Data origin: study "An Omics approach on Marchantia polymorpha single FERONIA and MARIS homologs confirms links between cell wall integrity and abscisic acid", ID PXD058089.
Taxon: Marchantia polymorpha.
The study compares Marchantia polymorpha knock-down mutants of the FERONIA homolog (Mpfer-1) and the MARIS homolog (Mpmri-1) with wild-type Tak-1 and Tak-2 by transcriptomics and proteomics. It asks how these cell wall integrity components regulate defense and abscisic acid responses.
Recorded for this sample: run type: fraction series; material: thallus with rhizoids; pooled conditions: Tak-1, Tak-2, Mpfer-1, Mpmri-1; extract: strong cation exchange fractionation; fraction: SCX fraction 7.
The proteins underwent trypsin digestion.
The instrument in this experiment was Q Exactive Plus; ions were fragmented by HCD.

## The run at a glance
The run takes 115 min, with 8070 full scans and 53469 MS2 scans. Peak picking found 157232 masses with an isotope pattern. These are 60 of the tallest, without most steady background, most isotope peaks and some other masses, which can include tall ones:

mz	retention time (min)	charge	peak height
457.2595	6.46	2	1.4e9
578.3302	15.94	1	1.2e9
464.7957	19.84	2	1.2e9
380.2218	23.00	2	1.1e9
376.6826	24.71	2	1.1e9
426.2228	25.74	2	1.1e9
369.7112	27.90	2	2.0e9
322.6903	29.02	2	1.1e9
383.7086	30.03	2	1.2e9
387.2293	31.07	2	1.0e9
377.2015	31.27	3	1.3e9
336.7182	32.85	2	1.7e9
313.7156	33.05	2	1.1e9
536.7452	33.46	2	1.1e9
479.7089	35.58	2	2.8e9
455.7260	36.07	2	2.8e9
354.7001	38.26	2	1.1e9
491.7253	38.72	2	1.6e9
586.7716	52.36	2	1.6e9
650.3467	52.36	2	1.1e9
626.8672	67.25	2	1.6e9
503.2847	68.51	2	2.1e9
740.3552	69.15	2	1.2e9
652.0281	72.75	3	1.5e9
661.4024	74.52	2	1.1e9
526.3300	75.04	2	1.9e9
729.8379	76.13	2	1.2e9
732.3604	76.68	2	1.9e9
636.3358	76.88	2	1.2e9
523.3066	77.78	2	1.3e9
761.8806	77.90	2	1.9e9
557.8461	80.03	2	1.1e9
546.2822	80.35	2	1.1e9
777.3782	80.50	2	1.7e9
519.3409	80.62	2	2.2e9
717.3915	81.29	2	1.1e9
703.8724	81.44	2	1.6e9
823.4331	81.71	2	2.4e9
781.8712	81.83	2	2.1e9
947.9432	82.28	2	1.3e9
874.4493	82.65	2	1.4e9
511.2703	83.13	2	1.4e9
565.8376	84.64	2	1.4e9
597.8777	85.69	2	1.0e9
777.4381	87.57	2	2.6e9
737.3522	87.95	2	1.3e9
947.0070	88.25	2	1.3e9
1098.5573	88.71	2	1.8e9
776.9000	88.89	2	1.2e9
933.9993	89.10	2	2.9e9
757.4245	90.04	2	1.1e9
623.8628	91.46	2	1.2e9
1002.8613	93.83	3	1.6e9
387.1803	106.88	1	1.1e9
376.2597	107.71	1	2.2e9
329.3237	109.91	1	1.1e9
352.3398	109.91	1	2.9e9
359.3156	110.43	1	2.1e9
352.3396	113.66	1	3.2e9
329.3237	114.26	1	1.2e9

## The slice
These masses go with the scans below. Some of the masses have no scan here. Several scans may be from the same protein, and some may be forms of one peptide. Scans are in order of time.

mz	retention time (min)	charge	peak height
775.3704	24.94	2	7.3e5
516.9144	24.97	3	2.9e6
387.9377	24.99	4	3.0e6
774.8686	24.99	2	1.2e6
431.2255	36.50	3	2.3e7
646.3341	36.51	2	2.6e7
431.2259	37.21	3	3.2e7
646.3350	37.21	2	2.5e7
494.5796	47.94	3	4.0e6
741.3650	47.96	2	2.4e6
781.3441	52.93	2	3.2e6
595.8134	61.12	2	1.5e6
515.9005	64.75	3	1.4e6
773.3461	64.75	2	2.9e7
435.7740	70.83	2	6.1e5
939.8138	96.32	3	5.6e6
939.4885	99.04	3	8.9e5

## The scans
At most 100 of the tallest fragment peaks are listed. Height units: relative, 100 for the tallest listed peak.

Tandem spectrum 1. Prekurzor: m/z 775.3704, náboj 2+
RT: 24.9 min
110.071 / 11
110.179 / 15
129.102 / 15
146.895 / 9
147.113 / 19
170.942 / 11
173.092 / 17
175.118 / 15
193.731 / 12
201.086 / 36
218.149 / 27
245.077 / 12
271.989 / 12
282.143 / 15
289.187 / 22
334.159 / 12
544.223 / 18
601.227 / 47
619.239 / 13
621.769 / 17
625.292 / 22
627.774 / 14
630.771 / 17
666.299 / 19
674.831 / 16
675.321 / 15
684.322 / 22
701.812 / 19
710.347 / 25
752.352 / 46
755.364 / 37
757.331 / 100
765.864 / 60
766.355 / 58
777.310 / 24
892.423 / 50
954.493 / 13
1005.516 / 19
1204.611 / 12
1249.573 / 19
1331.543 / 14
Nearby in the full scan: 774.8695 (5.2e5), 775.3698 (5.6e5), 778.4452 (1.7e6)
Proposed peptide: EAVDEIHAEHEAAK via the M+1 peak
Certainty: 99%
Other possibilities: nothing close
Identified fragments:
  110.07 H immonium
  129.10 y1-H2O
  147.11 y1
  173.09 a2
  201.09 b2
  218.15 y2
  245.08 DE internal
  282.14 b3-H2O
  289.19 y3
  544.22 b5
  621.77 b11-H2O++
  625.29 y11++
  630.77 b11++
  666.30 b12++
  674.83 y12++
  684.32 y6
  701.81 b13++
  710.35 y13++
  755.36 y7
  765.86 p-H2O++
  766.36 p-NH3++
  892.42 y8
  1005.52 y9
  1249.57 y11

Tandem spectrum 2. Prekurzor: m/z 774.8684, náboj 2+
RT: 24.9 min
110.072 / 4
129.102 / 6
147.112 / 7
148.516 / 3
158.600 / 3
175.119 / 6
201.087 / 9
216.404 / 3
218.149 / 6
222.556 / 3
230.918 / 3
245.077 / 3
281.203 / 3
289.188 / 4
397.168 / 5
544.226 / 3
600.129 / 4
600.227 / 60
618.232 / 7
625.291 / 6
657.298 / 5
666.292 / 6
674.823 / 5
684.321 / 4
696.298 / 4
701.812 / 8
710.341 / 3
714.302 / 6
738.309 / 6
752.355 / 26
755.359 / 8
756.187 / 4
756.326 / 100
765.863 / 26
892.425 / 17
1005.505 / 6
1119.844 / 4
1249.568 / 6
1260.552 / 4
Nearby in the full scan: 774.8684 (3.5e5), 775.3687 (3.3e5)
Proposed peptide: EAVDEIHAEHEAAK
Certainty: 99%
Other possibilities: nothing close
Identified fragments:
  110.07 H immonium
  129.10 y1-H2O
  147.11 y1
  201.09 b2
  218.15 y2
  289.19 y3
  397.17 b4-H2O
  544.23 b5
  625.29 y11++
  657.30 b6
  666.29 b12++
  674.82 y12++
  684.32 y6
  701.81 b13++
  710.34 y13++
  755.36 y7
  765.86 p-H2O++
  892.43 y8
  1005.51 y9
  1249.57 y11
  1260.55 b11

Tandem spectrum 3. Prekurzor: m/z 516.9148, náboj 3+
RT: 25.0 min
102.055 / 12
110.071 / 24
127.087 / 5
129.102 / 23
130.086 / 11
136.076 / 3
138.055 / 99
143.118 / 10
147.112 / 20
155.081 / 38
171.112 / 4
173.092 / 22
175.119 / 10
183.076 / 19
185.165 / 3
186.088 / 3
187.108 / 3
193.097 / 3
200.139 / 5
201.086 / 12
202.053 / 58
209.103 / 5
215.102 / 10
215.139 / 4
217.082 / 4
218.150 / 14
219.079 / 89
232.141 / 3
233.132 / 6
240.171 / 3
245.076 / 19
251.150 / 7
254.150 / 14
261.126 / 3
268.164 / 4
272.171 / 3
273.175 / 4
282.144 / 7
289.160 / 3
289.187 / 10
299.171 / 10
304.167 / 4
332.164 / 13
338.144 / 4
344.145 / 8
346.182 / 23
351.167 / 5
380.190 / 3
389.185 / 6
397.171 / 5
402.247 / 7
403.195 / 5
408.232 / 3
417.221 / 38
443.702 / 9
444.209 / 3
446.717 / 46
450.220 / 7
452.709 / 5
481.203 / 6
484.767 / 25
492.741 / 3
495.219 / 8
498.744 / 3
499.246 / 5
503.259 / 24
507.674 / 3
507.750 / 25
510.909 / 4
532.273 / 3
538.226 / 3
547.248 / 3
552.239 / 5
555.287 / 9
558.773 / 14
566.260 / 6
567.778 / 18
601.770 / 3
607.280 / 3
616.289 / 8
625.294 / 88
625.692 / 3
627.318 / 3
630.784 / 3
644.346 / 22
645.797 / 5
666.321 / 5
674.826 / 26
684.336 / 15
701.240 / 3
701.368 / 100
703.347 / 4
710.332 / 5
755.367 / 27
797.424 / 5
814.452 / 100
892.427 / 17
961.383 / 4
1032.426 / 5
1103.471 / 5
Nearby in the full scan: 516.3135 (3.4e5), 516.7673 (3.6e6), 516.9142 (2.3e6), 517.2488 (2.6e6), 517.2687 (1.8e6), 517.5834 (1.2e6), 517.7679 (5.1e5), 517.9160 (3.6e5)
Same neutral mass as scan 2, in a different charge state and at about the same time. Recurring here: that scan's y1, y2, y3, y6, y7, y8, y11++ and y12++.
Proposed peptide: EAVDEIHAEHEAAK
Certainty: 99%
Other possibilities: nothing close
Identified fragments:
  102.06 a1
  110.07 H immonium
  129.10 y1-H2O
  130.09 y1-NH3
  147.11 y1
  173.09 a2
  183.08 b2-H2O
  200.14 y2-H2O
  201.09 b2
  218.15 y2
  282.14 b3-H2O
  289.19 y3
  338.14 HAE internal
  344.15 VDE internal
  380.19 EIH internal
  397.17 b4-H2O
  446.72 y8++
  450.22 y12+++
  495.22 DEIH internal
  503.26 y9++
  510.91 p-H2O+++
  555.29 y5
  558.77 y10-H2O++
  566.26 b10++
  567.78 y10++
  616.29 y11-H2O++
  625.29 y11++
  630.78 b11++
  666.32 y6-H2O
  674.83 y12++
  684.34 y6
  755.37 y7
  892.43 y8

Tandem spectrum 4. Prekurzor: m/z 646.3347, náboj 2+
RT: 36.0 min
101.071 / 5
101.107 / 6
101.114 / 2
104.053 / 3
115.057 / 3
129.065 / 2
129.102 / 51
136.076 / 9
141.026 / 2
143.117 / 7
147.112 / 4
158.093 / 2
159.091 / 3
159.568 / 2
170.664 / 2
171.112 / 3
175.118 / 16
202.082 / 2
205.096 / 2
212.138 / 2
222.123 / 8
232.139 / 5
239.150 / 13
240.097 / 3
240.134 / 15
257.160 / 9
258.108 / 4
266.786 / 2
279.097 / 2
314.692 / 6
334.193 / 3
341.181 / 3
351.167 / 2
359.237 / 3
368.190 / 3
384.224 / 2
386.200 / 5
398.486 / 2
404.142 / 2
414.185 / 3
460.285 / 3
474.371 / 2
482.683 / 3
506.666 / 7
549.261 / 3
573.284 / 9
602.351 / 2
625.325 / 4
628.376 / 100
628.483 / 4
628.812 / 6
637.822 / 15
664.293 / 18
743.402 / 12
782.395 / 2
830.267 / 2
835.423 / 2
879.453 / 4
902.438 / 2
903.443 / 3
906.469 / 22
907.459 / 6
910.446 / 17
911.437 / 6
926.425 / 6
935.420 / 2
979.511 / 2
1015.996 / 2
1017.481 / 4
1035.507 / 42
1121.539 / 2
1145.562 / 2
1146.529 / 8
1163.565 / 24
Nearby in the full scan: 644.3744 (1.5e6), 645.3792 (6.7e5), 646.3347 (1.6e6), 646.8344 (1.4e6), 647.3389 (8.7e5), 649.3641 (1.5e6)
Proposed peptide: KQEYDPATAIR
Certainty: 99%
Other possibilities: nothing close
Identified fragments:
  101.07 Q immonium
  101.11 a1
  136.08 Y immonium
  158.09 y1-NH3
  175.12 y1
  239.15 b2-H2O
  240.10 QE-H2O internal
  240.13 b2-NH3
  257.16 b2
  258.11 QE internal
  279.10 YD internal
  314.69 y6++
  341.18 PATA internal
  359.24 y3
  368.19 b3-H2O
  386.20 b3
  460.29 y4
  549.26 b4
  573.28 y10-H2O++
  628.38 y6
  637.82 p-NH3++
  664.29 b5
  743.40 y7
  906.47 y8
  1035.51 y9
  1145.56 y10-H2O
  1146.53 y10-NH3
  1163.57 y10

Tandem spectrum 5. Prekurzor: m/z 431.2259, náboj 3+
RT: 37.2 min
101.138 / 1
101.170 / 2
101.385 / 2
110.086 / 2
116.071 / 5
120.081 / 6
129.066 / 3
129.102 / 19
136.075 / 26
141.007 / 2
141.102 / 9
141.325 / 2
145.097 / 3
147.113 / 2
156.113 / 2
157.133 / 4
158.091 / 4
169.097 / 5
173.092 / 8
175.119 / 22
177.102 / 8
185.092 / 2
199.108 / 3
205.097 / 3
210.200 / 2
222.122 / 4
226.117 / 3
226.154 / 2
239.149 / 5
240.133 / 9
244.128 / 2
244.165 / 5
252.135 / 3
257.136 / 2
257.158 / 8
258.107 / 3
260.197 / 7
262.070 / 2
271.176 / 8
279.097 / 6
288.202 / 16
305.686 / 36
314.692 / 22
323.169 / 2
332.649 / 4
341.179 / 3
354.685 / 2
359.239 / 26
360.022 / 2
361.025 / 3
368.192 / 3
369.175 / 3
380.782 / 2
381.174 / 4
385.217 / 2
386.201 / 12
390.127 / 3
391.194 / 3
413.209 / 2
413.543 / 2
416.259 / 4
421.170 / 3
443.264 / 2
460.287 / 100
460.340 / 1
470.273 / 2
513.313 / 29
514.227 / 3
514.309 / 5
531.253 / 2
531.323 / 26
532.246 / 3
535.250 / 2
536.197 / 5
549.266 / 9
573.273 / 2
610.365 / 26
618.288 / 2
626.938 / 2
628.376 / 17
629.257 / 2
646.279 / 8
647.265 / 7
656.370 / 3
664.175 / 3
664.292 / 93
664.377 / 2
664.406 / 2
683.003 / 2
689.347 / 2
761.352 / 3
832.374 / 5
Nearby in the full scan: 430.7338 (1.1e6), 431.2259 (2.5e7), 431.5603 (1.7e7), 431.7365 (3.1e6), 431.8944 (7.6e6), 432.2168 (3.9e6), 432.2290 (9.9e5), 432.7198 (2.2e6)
Same neutral mass as scan 4, at another charge. Shared peaks include scan 4's b3, b4, b5, y1, y3, y4, y6 and y6++.
Proposed peptide: KQEYDPATAIR
Certainty: 99%
Other possibilities: nothing close
Identified fragments:
  120.08 b2-H2O++
  136.08 Y immonium
  141.10 PA-CO internal
  145.10 AT-CO internal
  158.09 y1-NH3
  169.10 PA internal
  173.09 AT internal
  175.12 y1
  185.09 b3-NH3++
  226.12 ATA-H2O internal
  239.15 b2-H2O
  240.13 b2-NH3
  244.13 ATA internal
  257.16 b2
  258.11 QE internal
  271.18 y2-NH3
  279.10 YD internal
  288.20 y2
  305.69 y6-H2O++
  314.69 y6++
  332.65 b5++
  341.18 PATA internal
  359.24 y3
  368.19 b3-H2O
  369.18 b3-NH3
  381.17 b6++
  386.20 b3
  421.17 QEY internal
  443.26 y4-NH3
  460.29 y4
  513.31 y5-H2O
  531.25 b4-H2O
  531.32 y5
  536.20 QEYD internal
  549.27 b4
  610.37 y6-H2O
  628.38 y6
  646.28 b5-H2O
  647.27 b5-NH3
  664.29 b5
  832.37 b7

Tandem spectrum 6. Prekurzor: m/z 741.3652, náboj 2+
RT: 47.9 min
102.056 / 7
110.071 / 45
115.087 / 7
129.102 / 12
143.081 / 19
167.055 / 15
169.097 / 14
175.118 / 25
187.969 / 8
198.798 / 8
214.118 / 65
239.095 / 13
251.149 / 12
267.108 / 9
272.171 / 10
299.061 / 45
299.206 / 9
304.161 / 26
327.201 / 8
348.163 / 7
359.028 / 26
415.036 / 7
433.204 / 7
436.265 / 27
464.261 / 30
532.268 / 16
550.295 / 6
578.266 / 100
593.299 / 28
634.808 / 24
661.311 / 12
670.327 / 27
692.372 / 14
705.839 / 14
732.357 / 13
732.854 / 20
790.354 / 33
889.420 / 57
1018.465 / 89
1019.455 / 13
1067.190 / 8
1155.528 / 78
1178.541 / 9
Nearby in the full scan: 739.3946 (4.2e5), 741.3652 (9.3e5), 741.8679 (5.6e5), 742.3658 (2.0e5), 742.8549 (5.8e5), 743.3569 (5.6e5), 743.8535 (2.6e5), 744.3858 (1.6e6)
Proposed peptide: AAALHEVEEVEER
Certainty: 99%
Other possibilities: nothing close
Identified fragments:
  102.06 E immonium
  110.07 H immonium
  115.09 a2
  143.08 b2
  175.12 y1
  214.12 b3
  251.15 LH internal
  267.11 HE internal
  299.21 a4
  304.16 y2
  327.20 b4
  433.20 y3
  436.27 a5
  464.26 b5
  532.27 y4
  578.27 y9++
  593.30 b6
  634.81 y10++
  661.31 y5
  670.33 y11++
  692.37 b7
  705.84 y12++
  732.36 p-H2O++
  732.85 p-NH3++
  790.35 y6
  889.42 y7
  1018.47 y8
  1155.53 y9

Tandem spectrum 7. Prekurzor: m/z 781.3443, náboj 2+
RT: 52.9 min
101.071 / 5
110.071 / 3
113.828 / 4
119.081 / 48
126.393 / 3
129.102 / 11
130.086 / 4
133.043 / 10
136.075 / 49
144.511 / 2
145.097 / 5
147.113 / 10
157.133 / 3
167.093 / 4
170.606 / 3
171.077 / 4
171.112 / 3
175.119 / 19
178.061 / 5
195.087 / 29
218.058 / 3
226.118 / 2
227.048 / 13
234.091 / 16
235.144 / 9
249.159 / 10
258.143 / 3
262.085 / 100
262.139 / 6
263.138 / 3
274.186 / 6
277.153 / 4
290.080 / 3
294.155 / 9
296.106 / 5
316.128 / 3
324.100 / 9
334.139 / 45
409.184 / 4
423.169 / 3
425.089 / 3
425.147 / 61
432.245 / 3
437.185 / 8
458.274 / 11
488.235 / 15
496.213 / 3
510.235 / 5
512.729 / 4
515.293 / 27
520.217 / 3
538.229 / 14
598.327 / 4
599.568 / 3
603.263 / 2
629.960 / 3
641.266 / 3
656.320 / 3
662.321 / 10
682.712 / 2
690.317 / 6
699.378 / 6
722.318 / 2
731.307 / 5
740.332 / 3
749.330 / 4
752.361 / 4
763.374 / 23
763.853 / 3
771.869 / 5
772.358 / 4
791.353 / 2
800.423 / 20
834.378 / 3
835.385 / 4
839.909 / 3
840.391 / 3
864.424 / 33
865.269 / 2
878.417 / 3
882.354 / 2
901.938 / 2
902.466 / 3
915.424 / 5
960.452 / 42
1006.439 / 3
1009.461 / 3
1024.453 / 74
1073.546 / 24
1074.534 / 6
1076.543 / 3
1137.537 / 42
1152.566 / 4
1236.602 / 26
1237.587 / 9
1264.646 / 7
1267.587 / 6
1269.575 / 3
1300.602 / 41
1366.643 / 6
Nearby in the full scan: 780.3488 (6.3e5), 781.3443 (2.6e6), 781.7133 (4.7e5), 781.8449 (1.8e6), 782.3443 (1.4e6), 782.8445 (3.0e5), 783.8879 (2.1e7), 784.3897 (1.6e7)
Proposed peptide: TC[Carbamidomethyl]YLC[Carbamidomethyl]TTM[Oxidation]GPSVR
Certainty: 99%
Other possibilities: nothing close
Identified fragments:
  133.04 C(cam) immonium
  136.08 Y immonium
  175.12 y1
  234.09 a2
  249.16 YL-CO internal
  262.09 b2
  274.19 y2
  277.15 YL internal
  296.11 C[Carbamidomethyl]Y-CO internal
  324.10 C[Carbamidomethyl]Y internal
  425.15 b3
  437.19 C[Carbamidomethyl]YL internal
  458.27 y4
  510.24 a4
  512.73 y9++
  515.29 y5
  520.22 b4-H2O
  538.23 b4
  598.33 y6-CH4SO
  662.32 y6
  699.38 y7-CH4SO
  763.37 y7
  800.42 y8-CH4SO
  864.42 y8
  882.35 b7-H2O
  960.45 y9-CH4SO
  1006.44 y9-H2O
  1024.45 y9
  1137.54 y10
  1236.60 y11-CH4SO
  1300.60 y11

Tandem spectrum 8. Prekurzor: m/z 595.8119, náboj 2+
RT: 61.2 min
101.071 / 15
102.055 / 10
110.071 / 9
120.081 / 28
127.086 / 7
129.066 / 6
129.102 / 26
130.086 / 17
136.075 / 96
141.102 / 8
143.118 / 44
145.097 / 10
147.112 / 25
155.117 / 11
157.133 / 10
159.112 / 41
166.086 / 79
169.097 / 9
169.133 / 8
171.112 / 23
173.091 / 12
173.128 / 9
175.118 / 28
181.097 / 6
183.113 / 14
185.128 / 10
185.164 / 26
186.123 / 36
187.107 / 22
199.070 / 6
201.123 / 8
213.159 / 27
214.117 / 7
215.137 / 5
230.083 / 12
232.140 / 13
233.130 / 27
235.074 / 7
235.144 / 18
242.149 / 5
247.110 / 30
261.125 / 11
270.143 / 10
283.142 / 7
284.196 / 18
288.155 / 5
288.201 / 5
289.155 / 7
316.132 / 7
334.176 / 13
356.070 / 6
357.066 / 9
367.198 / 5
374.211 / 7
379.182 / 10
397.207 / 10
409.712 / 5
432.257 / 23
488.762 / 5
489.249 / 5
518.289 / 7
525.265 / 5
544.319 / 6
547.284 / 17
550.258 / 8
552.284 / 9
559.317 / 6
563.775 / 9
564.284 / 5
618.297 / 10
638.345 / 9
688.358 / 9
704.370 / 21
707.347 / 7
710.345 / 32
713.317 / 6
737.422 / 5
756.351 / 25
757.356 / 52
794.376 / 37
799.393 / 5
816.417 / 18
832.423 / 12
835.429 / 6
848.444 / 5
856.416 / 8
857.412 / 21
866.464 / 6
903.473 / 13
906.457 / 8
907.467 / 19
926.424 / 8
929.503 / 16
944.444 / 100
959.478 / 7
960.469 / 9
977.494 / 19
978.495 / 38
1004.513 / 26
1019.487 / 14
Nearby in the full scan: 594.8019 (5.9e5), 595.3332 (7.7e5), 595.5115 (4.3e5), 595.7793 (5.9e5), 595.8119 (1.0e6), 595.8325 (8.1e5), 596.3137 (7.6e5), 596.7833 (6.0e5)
Proposed peptide: SVTAQWETIR
Certainty: 90%
Other possibilities: nothing close
Identified fragments:
  101.07 Q immonium
  102.06 E immonium
  159.11 a2
  169.10 b2-H2O
  175.12 y1
  187.11 b2
  270.14 b3-H2O
  288.16 b3
  288.20 y2
  518.29 y4
  704.37 y5
  832.42 y6
  903.47 y7
  1004.51 y8
Likely also present: VM[Oxidation]SFYDSIGR, charge 2, m/z 595.78; its peaks: y2 232.14, b2 247.11, y4 432.26, y5 547.28, y6 710.35, y7 857.41, y8 944.44

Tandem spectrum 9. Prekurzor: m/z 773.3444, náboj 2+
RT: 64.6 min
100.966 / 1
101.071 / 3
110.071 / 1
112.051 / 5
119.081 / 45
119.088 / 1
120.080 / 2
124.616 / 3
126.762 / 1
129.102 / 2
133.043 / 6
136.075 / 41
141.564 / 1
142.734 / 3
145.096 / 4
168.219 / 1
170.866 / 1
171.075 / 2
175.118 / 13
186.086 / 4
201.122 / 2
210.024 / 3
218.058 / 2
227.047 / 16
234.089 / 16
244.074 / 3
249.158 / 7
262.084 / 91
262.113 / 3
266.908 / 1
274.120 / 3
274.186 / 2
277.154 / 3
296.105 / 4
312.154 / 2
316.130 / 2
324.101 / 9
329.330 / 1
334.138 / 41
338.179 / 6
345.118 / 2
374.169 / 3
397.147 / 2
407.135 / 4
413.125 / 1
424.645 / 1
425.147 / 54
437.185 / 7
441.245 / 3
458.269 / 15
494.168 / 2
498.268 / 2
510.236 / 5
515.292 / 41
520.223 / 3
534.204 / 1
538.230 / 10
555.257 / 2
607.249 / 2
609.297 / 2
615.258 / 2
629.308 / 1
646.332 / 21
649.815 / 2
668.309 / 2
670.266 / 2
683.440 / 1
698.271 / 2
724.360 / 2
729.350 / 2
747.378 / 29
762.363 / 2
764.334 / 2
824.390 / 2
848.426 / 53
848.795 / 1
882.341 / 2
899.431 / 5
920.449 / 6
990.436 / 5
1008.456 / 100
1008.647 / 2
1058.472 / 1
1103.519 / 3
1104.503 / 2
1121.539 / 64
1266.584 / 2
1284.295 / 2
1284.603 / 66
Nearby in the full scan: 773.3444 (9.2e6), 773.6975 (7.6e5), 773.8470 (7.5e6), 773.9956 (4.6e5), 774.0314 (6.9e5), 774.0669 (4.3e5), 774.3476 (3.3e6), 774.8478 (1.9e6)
Relative to scan 7, this peptide measures about 16.00 Da lighter. Recurring here: that scan's b2, b3, b4, y1, y2, y4 and y5. Moved by the same mass: that scan's y6 to 646.33, y7 to 747.38, y8 to 848.43, y9 to 1008.46, y10 to 1121.54.
Proposed peptide: TC[Carbamidomethyl]YLC[Carbamidomethyl]TTMGPSVR
Certainty: 99%
Other possibilities: nothing close
Identified fragments:
  133.04 C(cam) immonium
  136.08 Y immonium
  175.12 y1
  234.09 a2
  244.07 b2-H2O
  249.16 YL-CO internal
  262.08 b2
  274.12 LC[Carbamidomethyl] internal
  274.19 y2
  277.15 YL internal
  296.11 C[Carbamidomethyl]Y-CO internal
  324.10 C[Carbamidomethyl]Y internal
  407.14 b3-H2O
  425.15 b3
  437.19 C[Carbamidomethyl]YL internal
  441.25 y4-NH3
  458.27 y4
  494.17 C[Carbamidomethyl]TTM internal
  498.27 y5-NH3
  510.24 a4
  515.29 y5
  520.22 b4-H2O
  538.23 b4
  629.31 y6-NH3
  646.33 y6
  747.38 y7
  764.33 p-H2O++
  848.43 y8
  882.34 b7-H2O
  990.44 y9-H2O
  1008.46 y9
  1103.52 y10-H2O
  1104.50 y10-NH3
  1121.54 y10
  1266.58 y11-H2O
  1284.60 y11

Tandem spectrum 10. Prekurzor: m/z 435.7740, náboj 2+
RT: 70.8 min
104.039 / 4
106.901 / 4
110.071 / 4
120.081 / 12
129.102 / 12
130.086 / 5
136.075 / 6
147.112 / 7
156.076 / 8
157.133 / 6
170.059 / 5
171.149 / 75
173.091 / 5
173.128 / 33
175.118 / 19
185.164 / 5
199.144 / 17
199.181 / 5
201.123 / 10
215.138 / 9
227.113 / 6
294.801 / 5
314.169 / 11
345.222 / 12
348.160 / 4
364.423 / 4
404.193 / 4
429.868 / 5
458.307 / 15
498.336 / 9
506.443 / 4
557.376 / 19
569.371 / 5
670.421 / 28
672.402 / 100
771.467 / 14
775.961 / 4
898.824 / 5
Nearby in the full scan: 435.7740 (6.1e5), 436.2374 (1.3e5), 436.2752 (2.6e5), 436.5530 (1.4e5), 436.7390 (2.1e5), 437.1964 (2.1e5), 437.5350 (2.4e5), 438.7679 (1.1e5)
Proposed peptide: VVDVLGLR
Certainty: 99%
Other possibilities: nothing close
Identified fragments:
  171.15 a2
  175.12 y1
  199.14 b2
  314.17 b3
  345.22 y3
  458.31 y4
  557.38 y5
  672.40 y6
  771.47 y7

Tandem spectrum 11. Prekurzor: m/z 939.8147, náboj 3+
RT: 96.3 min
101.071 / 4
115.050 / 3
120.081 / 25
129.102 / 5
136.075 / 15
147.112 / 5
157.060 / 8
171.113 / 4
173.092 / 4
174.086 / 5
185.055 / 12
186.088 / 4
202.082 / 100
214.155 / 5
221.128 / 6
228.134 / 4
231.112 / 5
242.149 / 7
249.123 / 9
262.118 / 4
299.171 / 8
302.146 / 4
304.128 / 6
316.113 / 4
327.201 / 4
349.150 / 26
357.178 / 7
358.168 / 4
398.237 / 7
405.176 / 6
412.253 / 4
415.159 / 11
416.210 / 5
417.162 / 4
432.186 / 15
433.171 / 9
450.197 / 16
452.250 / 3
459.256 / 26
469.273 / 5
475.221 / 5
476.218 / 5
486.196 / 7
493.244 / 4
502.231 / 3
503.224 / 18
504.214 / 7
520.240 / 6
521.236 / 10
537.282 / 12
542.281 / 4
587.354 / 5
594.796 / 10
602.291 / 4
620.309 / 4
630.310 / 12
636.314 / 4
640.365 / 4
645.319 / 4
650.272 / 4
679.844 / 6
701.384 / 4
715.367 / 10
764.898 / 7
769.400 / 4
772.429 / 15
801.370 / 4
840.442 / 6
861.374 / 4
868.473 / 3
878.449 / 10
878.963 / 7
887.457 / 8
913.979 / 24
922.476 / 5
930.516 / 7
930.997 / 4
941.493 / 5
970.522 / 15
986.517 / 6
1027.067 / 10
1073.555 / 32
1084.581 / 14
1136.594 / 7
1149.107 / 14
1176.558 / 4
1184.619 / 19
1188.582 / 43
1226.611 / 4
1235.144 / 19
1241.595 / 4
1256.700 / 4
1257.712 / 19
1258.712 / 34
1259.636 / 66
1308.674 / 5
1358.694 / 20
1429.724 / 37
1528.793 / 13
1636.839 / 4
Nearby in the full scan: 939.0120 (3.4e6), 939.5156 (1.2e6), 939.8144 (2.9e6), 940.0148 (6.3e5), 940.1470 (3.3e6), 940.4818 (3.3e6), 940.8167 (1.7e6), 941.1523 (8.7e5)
Proposed peptide: SNFTAEDLLANLVAVAN[Deamidated]SVDANKPSGAK
Certainty: 99%
Other possibilities: nothing close
Identified fragments:
  120.08 F immonium
  129.10 y1-H2O
  147.11 y1
  171.11 VA internal
  173.09 y4-NH3++
  174.09 a2
  185.06 b2-NH3
  186.09 AN internal
  202.08 b2
  221.13 y5-H2O++
  228.13 NL internal
  231.11 FT-H2O internal
  242.15 AVA internal
  249.12 FT internal
  262.12 NF internal
  299.17 LAN internal
  316.11 AED internal
  327.20 NLV internal
  349.15 b3
  357.18 AVAN[Deamidated] internal
  398.24 ANLV internal
  412.25 LLAN internal
  417.16 TAED internal
  432.19 b4-H2O
  433.17 b4-NH3
  450.20 b4
  459.26 y5
  503.22 b5-H2O
  504.21 b5-NH3
  521.24 b5
  537.28 y11++
  587.35 y6
  594.80 y12++
  630.31 y13++
  650.27 b6
  679.84 y14++
  701.38 y7
  715.37 y15++
  764.90 y16++
  772.43 y8
  887.46 y9
  913.98 y19++
  970.52 y20++
  986.52 y10
  1027.07 y21++
  1073.56 y11
  1084.58 y22++
  1149.11 y23++
  1176.56 b11
  1184.62 y24++
  1188.58 y12
  1235.14 y25++
  1241.60 y13-H2O
  1308.67 y26++
  1358.69 y14
  1429.72 y15
  1528.79 y16

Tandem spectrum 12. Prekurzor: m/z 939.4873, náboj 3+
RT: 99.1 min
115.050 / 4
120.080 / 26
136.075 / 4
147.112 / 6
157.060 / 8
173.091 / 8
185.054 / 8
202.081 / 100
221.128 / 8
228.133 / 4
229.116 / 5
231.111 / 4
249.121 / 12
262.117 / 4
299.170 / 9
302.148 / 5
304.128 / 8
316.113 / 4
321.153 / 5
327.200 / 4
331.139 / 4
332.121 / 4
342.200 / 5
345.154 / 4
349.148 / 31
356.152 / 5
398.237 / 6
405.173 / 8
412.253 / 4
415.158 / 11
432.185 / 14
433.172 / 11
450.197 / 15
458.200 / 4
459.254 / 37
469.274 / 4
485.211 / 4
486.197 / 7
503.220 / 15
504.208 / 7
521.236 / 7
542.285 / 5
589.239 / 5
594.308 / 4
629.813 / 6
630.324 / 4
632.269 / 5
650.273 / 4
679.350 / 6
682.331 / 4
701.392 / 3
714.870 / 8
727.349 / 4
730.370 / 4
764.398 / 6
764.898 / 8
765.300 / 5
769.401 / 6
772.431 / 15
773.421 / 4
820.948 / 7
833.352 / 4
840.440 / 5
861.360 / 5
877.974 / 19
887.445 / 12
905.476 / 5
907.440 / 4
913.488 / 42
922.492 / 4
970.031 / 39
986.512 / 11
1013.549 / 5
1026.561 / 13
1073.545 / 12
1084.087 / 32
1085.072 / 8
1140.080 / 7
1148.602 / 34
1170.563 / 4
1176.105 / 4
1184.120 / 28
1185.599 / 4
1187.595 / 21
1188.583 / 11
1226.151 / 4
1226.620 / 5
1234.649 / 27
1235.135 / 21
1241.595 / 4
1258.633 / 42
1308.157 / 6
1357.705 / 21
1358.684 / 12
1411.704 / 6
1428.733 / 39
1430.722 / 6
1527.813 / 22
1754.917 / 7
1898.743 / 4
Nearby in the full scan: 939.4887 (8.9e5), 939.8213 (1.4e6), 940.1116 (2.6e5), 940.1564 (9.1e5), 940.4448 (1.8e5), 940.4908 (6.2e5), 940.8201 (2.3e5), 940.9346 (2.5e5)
Against scan 11, the neutral mass is about 0.98 Da lighter. Shared peaks include that scan's b6, y1, y5, y7, y8, y9, y10 and y11. Shifted by that mass, divided by the ion's charge: scan 11's y12 to 1187.60, y12++ to 594.31, y13++ to 629.81, y14 to 1357.71, y14++ to 679.35.
Proposed peptide: SNFTAEDLLANLVAVANSVDANKPSGAK
Certainty: 99%
Other possibilities: nothing close
Identified fragments:
  120.08 F immonium
  147.11 y1
  173.09 y4-NH3++
  185.05 b2-NH3
  202.08 b2
  221.13 y5-H2O++
  228.13 NL internal
  229.12 DL internal
  231.11 FT-H2O internal
  249.12 FT internal
  262.12 NF internal
  299.17 LAN internal
  316.11 AED internal
  321.15 a3
  327.20 NLV internal
  331.14 b3-H2O
  332.12 b3-NH3
  342.20 y7-H2O++
  349.15 b3
  398.24 ANLV internal
  412.25 LLAN internal
  432.19 b4-H2O
  433.17 b4-NH3
  450.20 b4
  459.25 y5
  503.22 b5-H2O
  504.21 b5-NH3
  521.24 b5
  594.31 y12++
  629.81 y13++
  632.27 b6-H2O
  650.27 b6
  679.35 y14++
  701.39 y7
  714.87 y15++
  764.40 y16++
  764.90 y16++ isotope
  765.30 b7
  772.43 y8
  820.95 y17++
  861.36 b8-NH3
  877.97 y18++
  887.45 y9
  913.49 y19++
  970.03 y20++
  986.51 y10
  1026.56 y21++
  1073.55 y11
  1084.09 y22++
  1140.08 y23-NH3++
  1148.60 y23++
  1170.56 y12-NH3
  1184.12 y24++
  1187.60 y12
  1226.15 y25-NH3++
  1234.65 y25++
  1241.60 y13-NH3
  1258.63 y13
  1308.16 y26++
  1357.71 y14
  1411.70 y15-NH3
  1428.73 y15
  1527.81 y16
  1754.92 y18

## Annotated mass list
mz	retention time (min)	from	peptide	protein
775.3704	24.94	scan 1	EAVDEIHAEHEAAK via the M+1 peak	Uncharacterized protein (A0A176VZ20)
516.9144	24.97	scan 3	EAVDEIHAEHEAAK	Uncharacterized protein (A0A176VZ20)
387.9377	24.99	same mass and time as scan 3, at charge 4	EAVDEIHAEHEAAK	Uncharacterized protein (A0A176VZ20)
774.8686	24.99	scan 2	EAVDEIHAEHEAAK	Uncharacterized protein (A0A176VZ20)
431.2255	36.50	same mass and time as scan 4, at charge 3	KQEYDPATAIR	Ribosomal protein (A0AAF6AMK8)
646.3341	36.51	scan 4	KQEYDPATAIR	Ribosomal protein (A0AAF6AMK8)
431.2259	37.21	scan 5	KQEYDPATAIR	Ribosomal protein (A0AAF6AMK8)
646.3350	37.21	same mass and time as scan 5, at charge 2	KQEYDPATAIR	Ribosomal protein (A0AAF6AMK8)
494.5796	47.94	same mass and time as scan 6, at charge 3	AAALHEVEEVEER	Uncharacterized protein (A0A176VZ20)
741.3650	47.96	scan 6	AAALHEVEEVEER	Uncharacterized protein (A0A176VZ20)
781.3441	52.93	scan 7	TC[Carbamidomethyl]YLC[Carbamidomethyl]TTM[Oxidation]GPSVR	Ribosomal protein (A0AAF6AMK8)
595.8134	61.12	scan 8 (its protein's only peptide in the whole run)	SVTAQWETIR	RING-type E3 ubiquitin transferase (A0AAF6B440) (rests on one peptide)
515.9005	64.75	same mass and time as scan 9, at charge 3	TC[Carbamidomethyl]YLC[Carbamidomethyl]TTMGPSVR	Ribosomal protein (A0AAF6AMK8)
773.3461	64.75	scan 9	TC[Carbamidomethyl]YLC[Carbamidomethyl]TTMGPSVR	Ribosomal protein (A0AAF6AMK8)
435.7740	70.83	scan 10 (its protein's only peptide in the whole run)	VVDVLGLR	RBR-type E3 ubiquitin transferase (A0A176WKN8) (rests on one peptide)
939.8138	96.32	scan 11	SNFTAEDLLANLVAVAN[Deamidated]SVDANKPSGAK	Ribosomal protein (A0AAF6AMK8)
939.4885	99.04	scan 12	SNFTAEDLLANLVAVANSVDANKPSGAK	Ribosomal protein (A0AAF6AMK8)

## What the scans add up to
- Scans 1, 2, 3 and 6: 2 peptides of Uncharacterized protein (AXG93_2818s1330, A0A176VZ20). These scans cover residues 155-181 of its 399 residues.
- Scans 4, 5, 7, 9, 11 and 12: 3 peptides of Ribosomal protein (Mp_1g07500, A0AAF6AMK8). These scans cover residues 106-116, 266-293 and 299-311 of its 325 residues.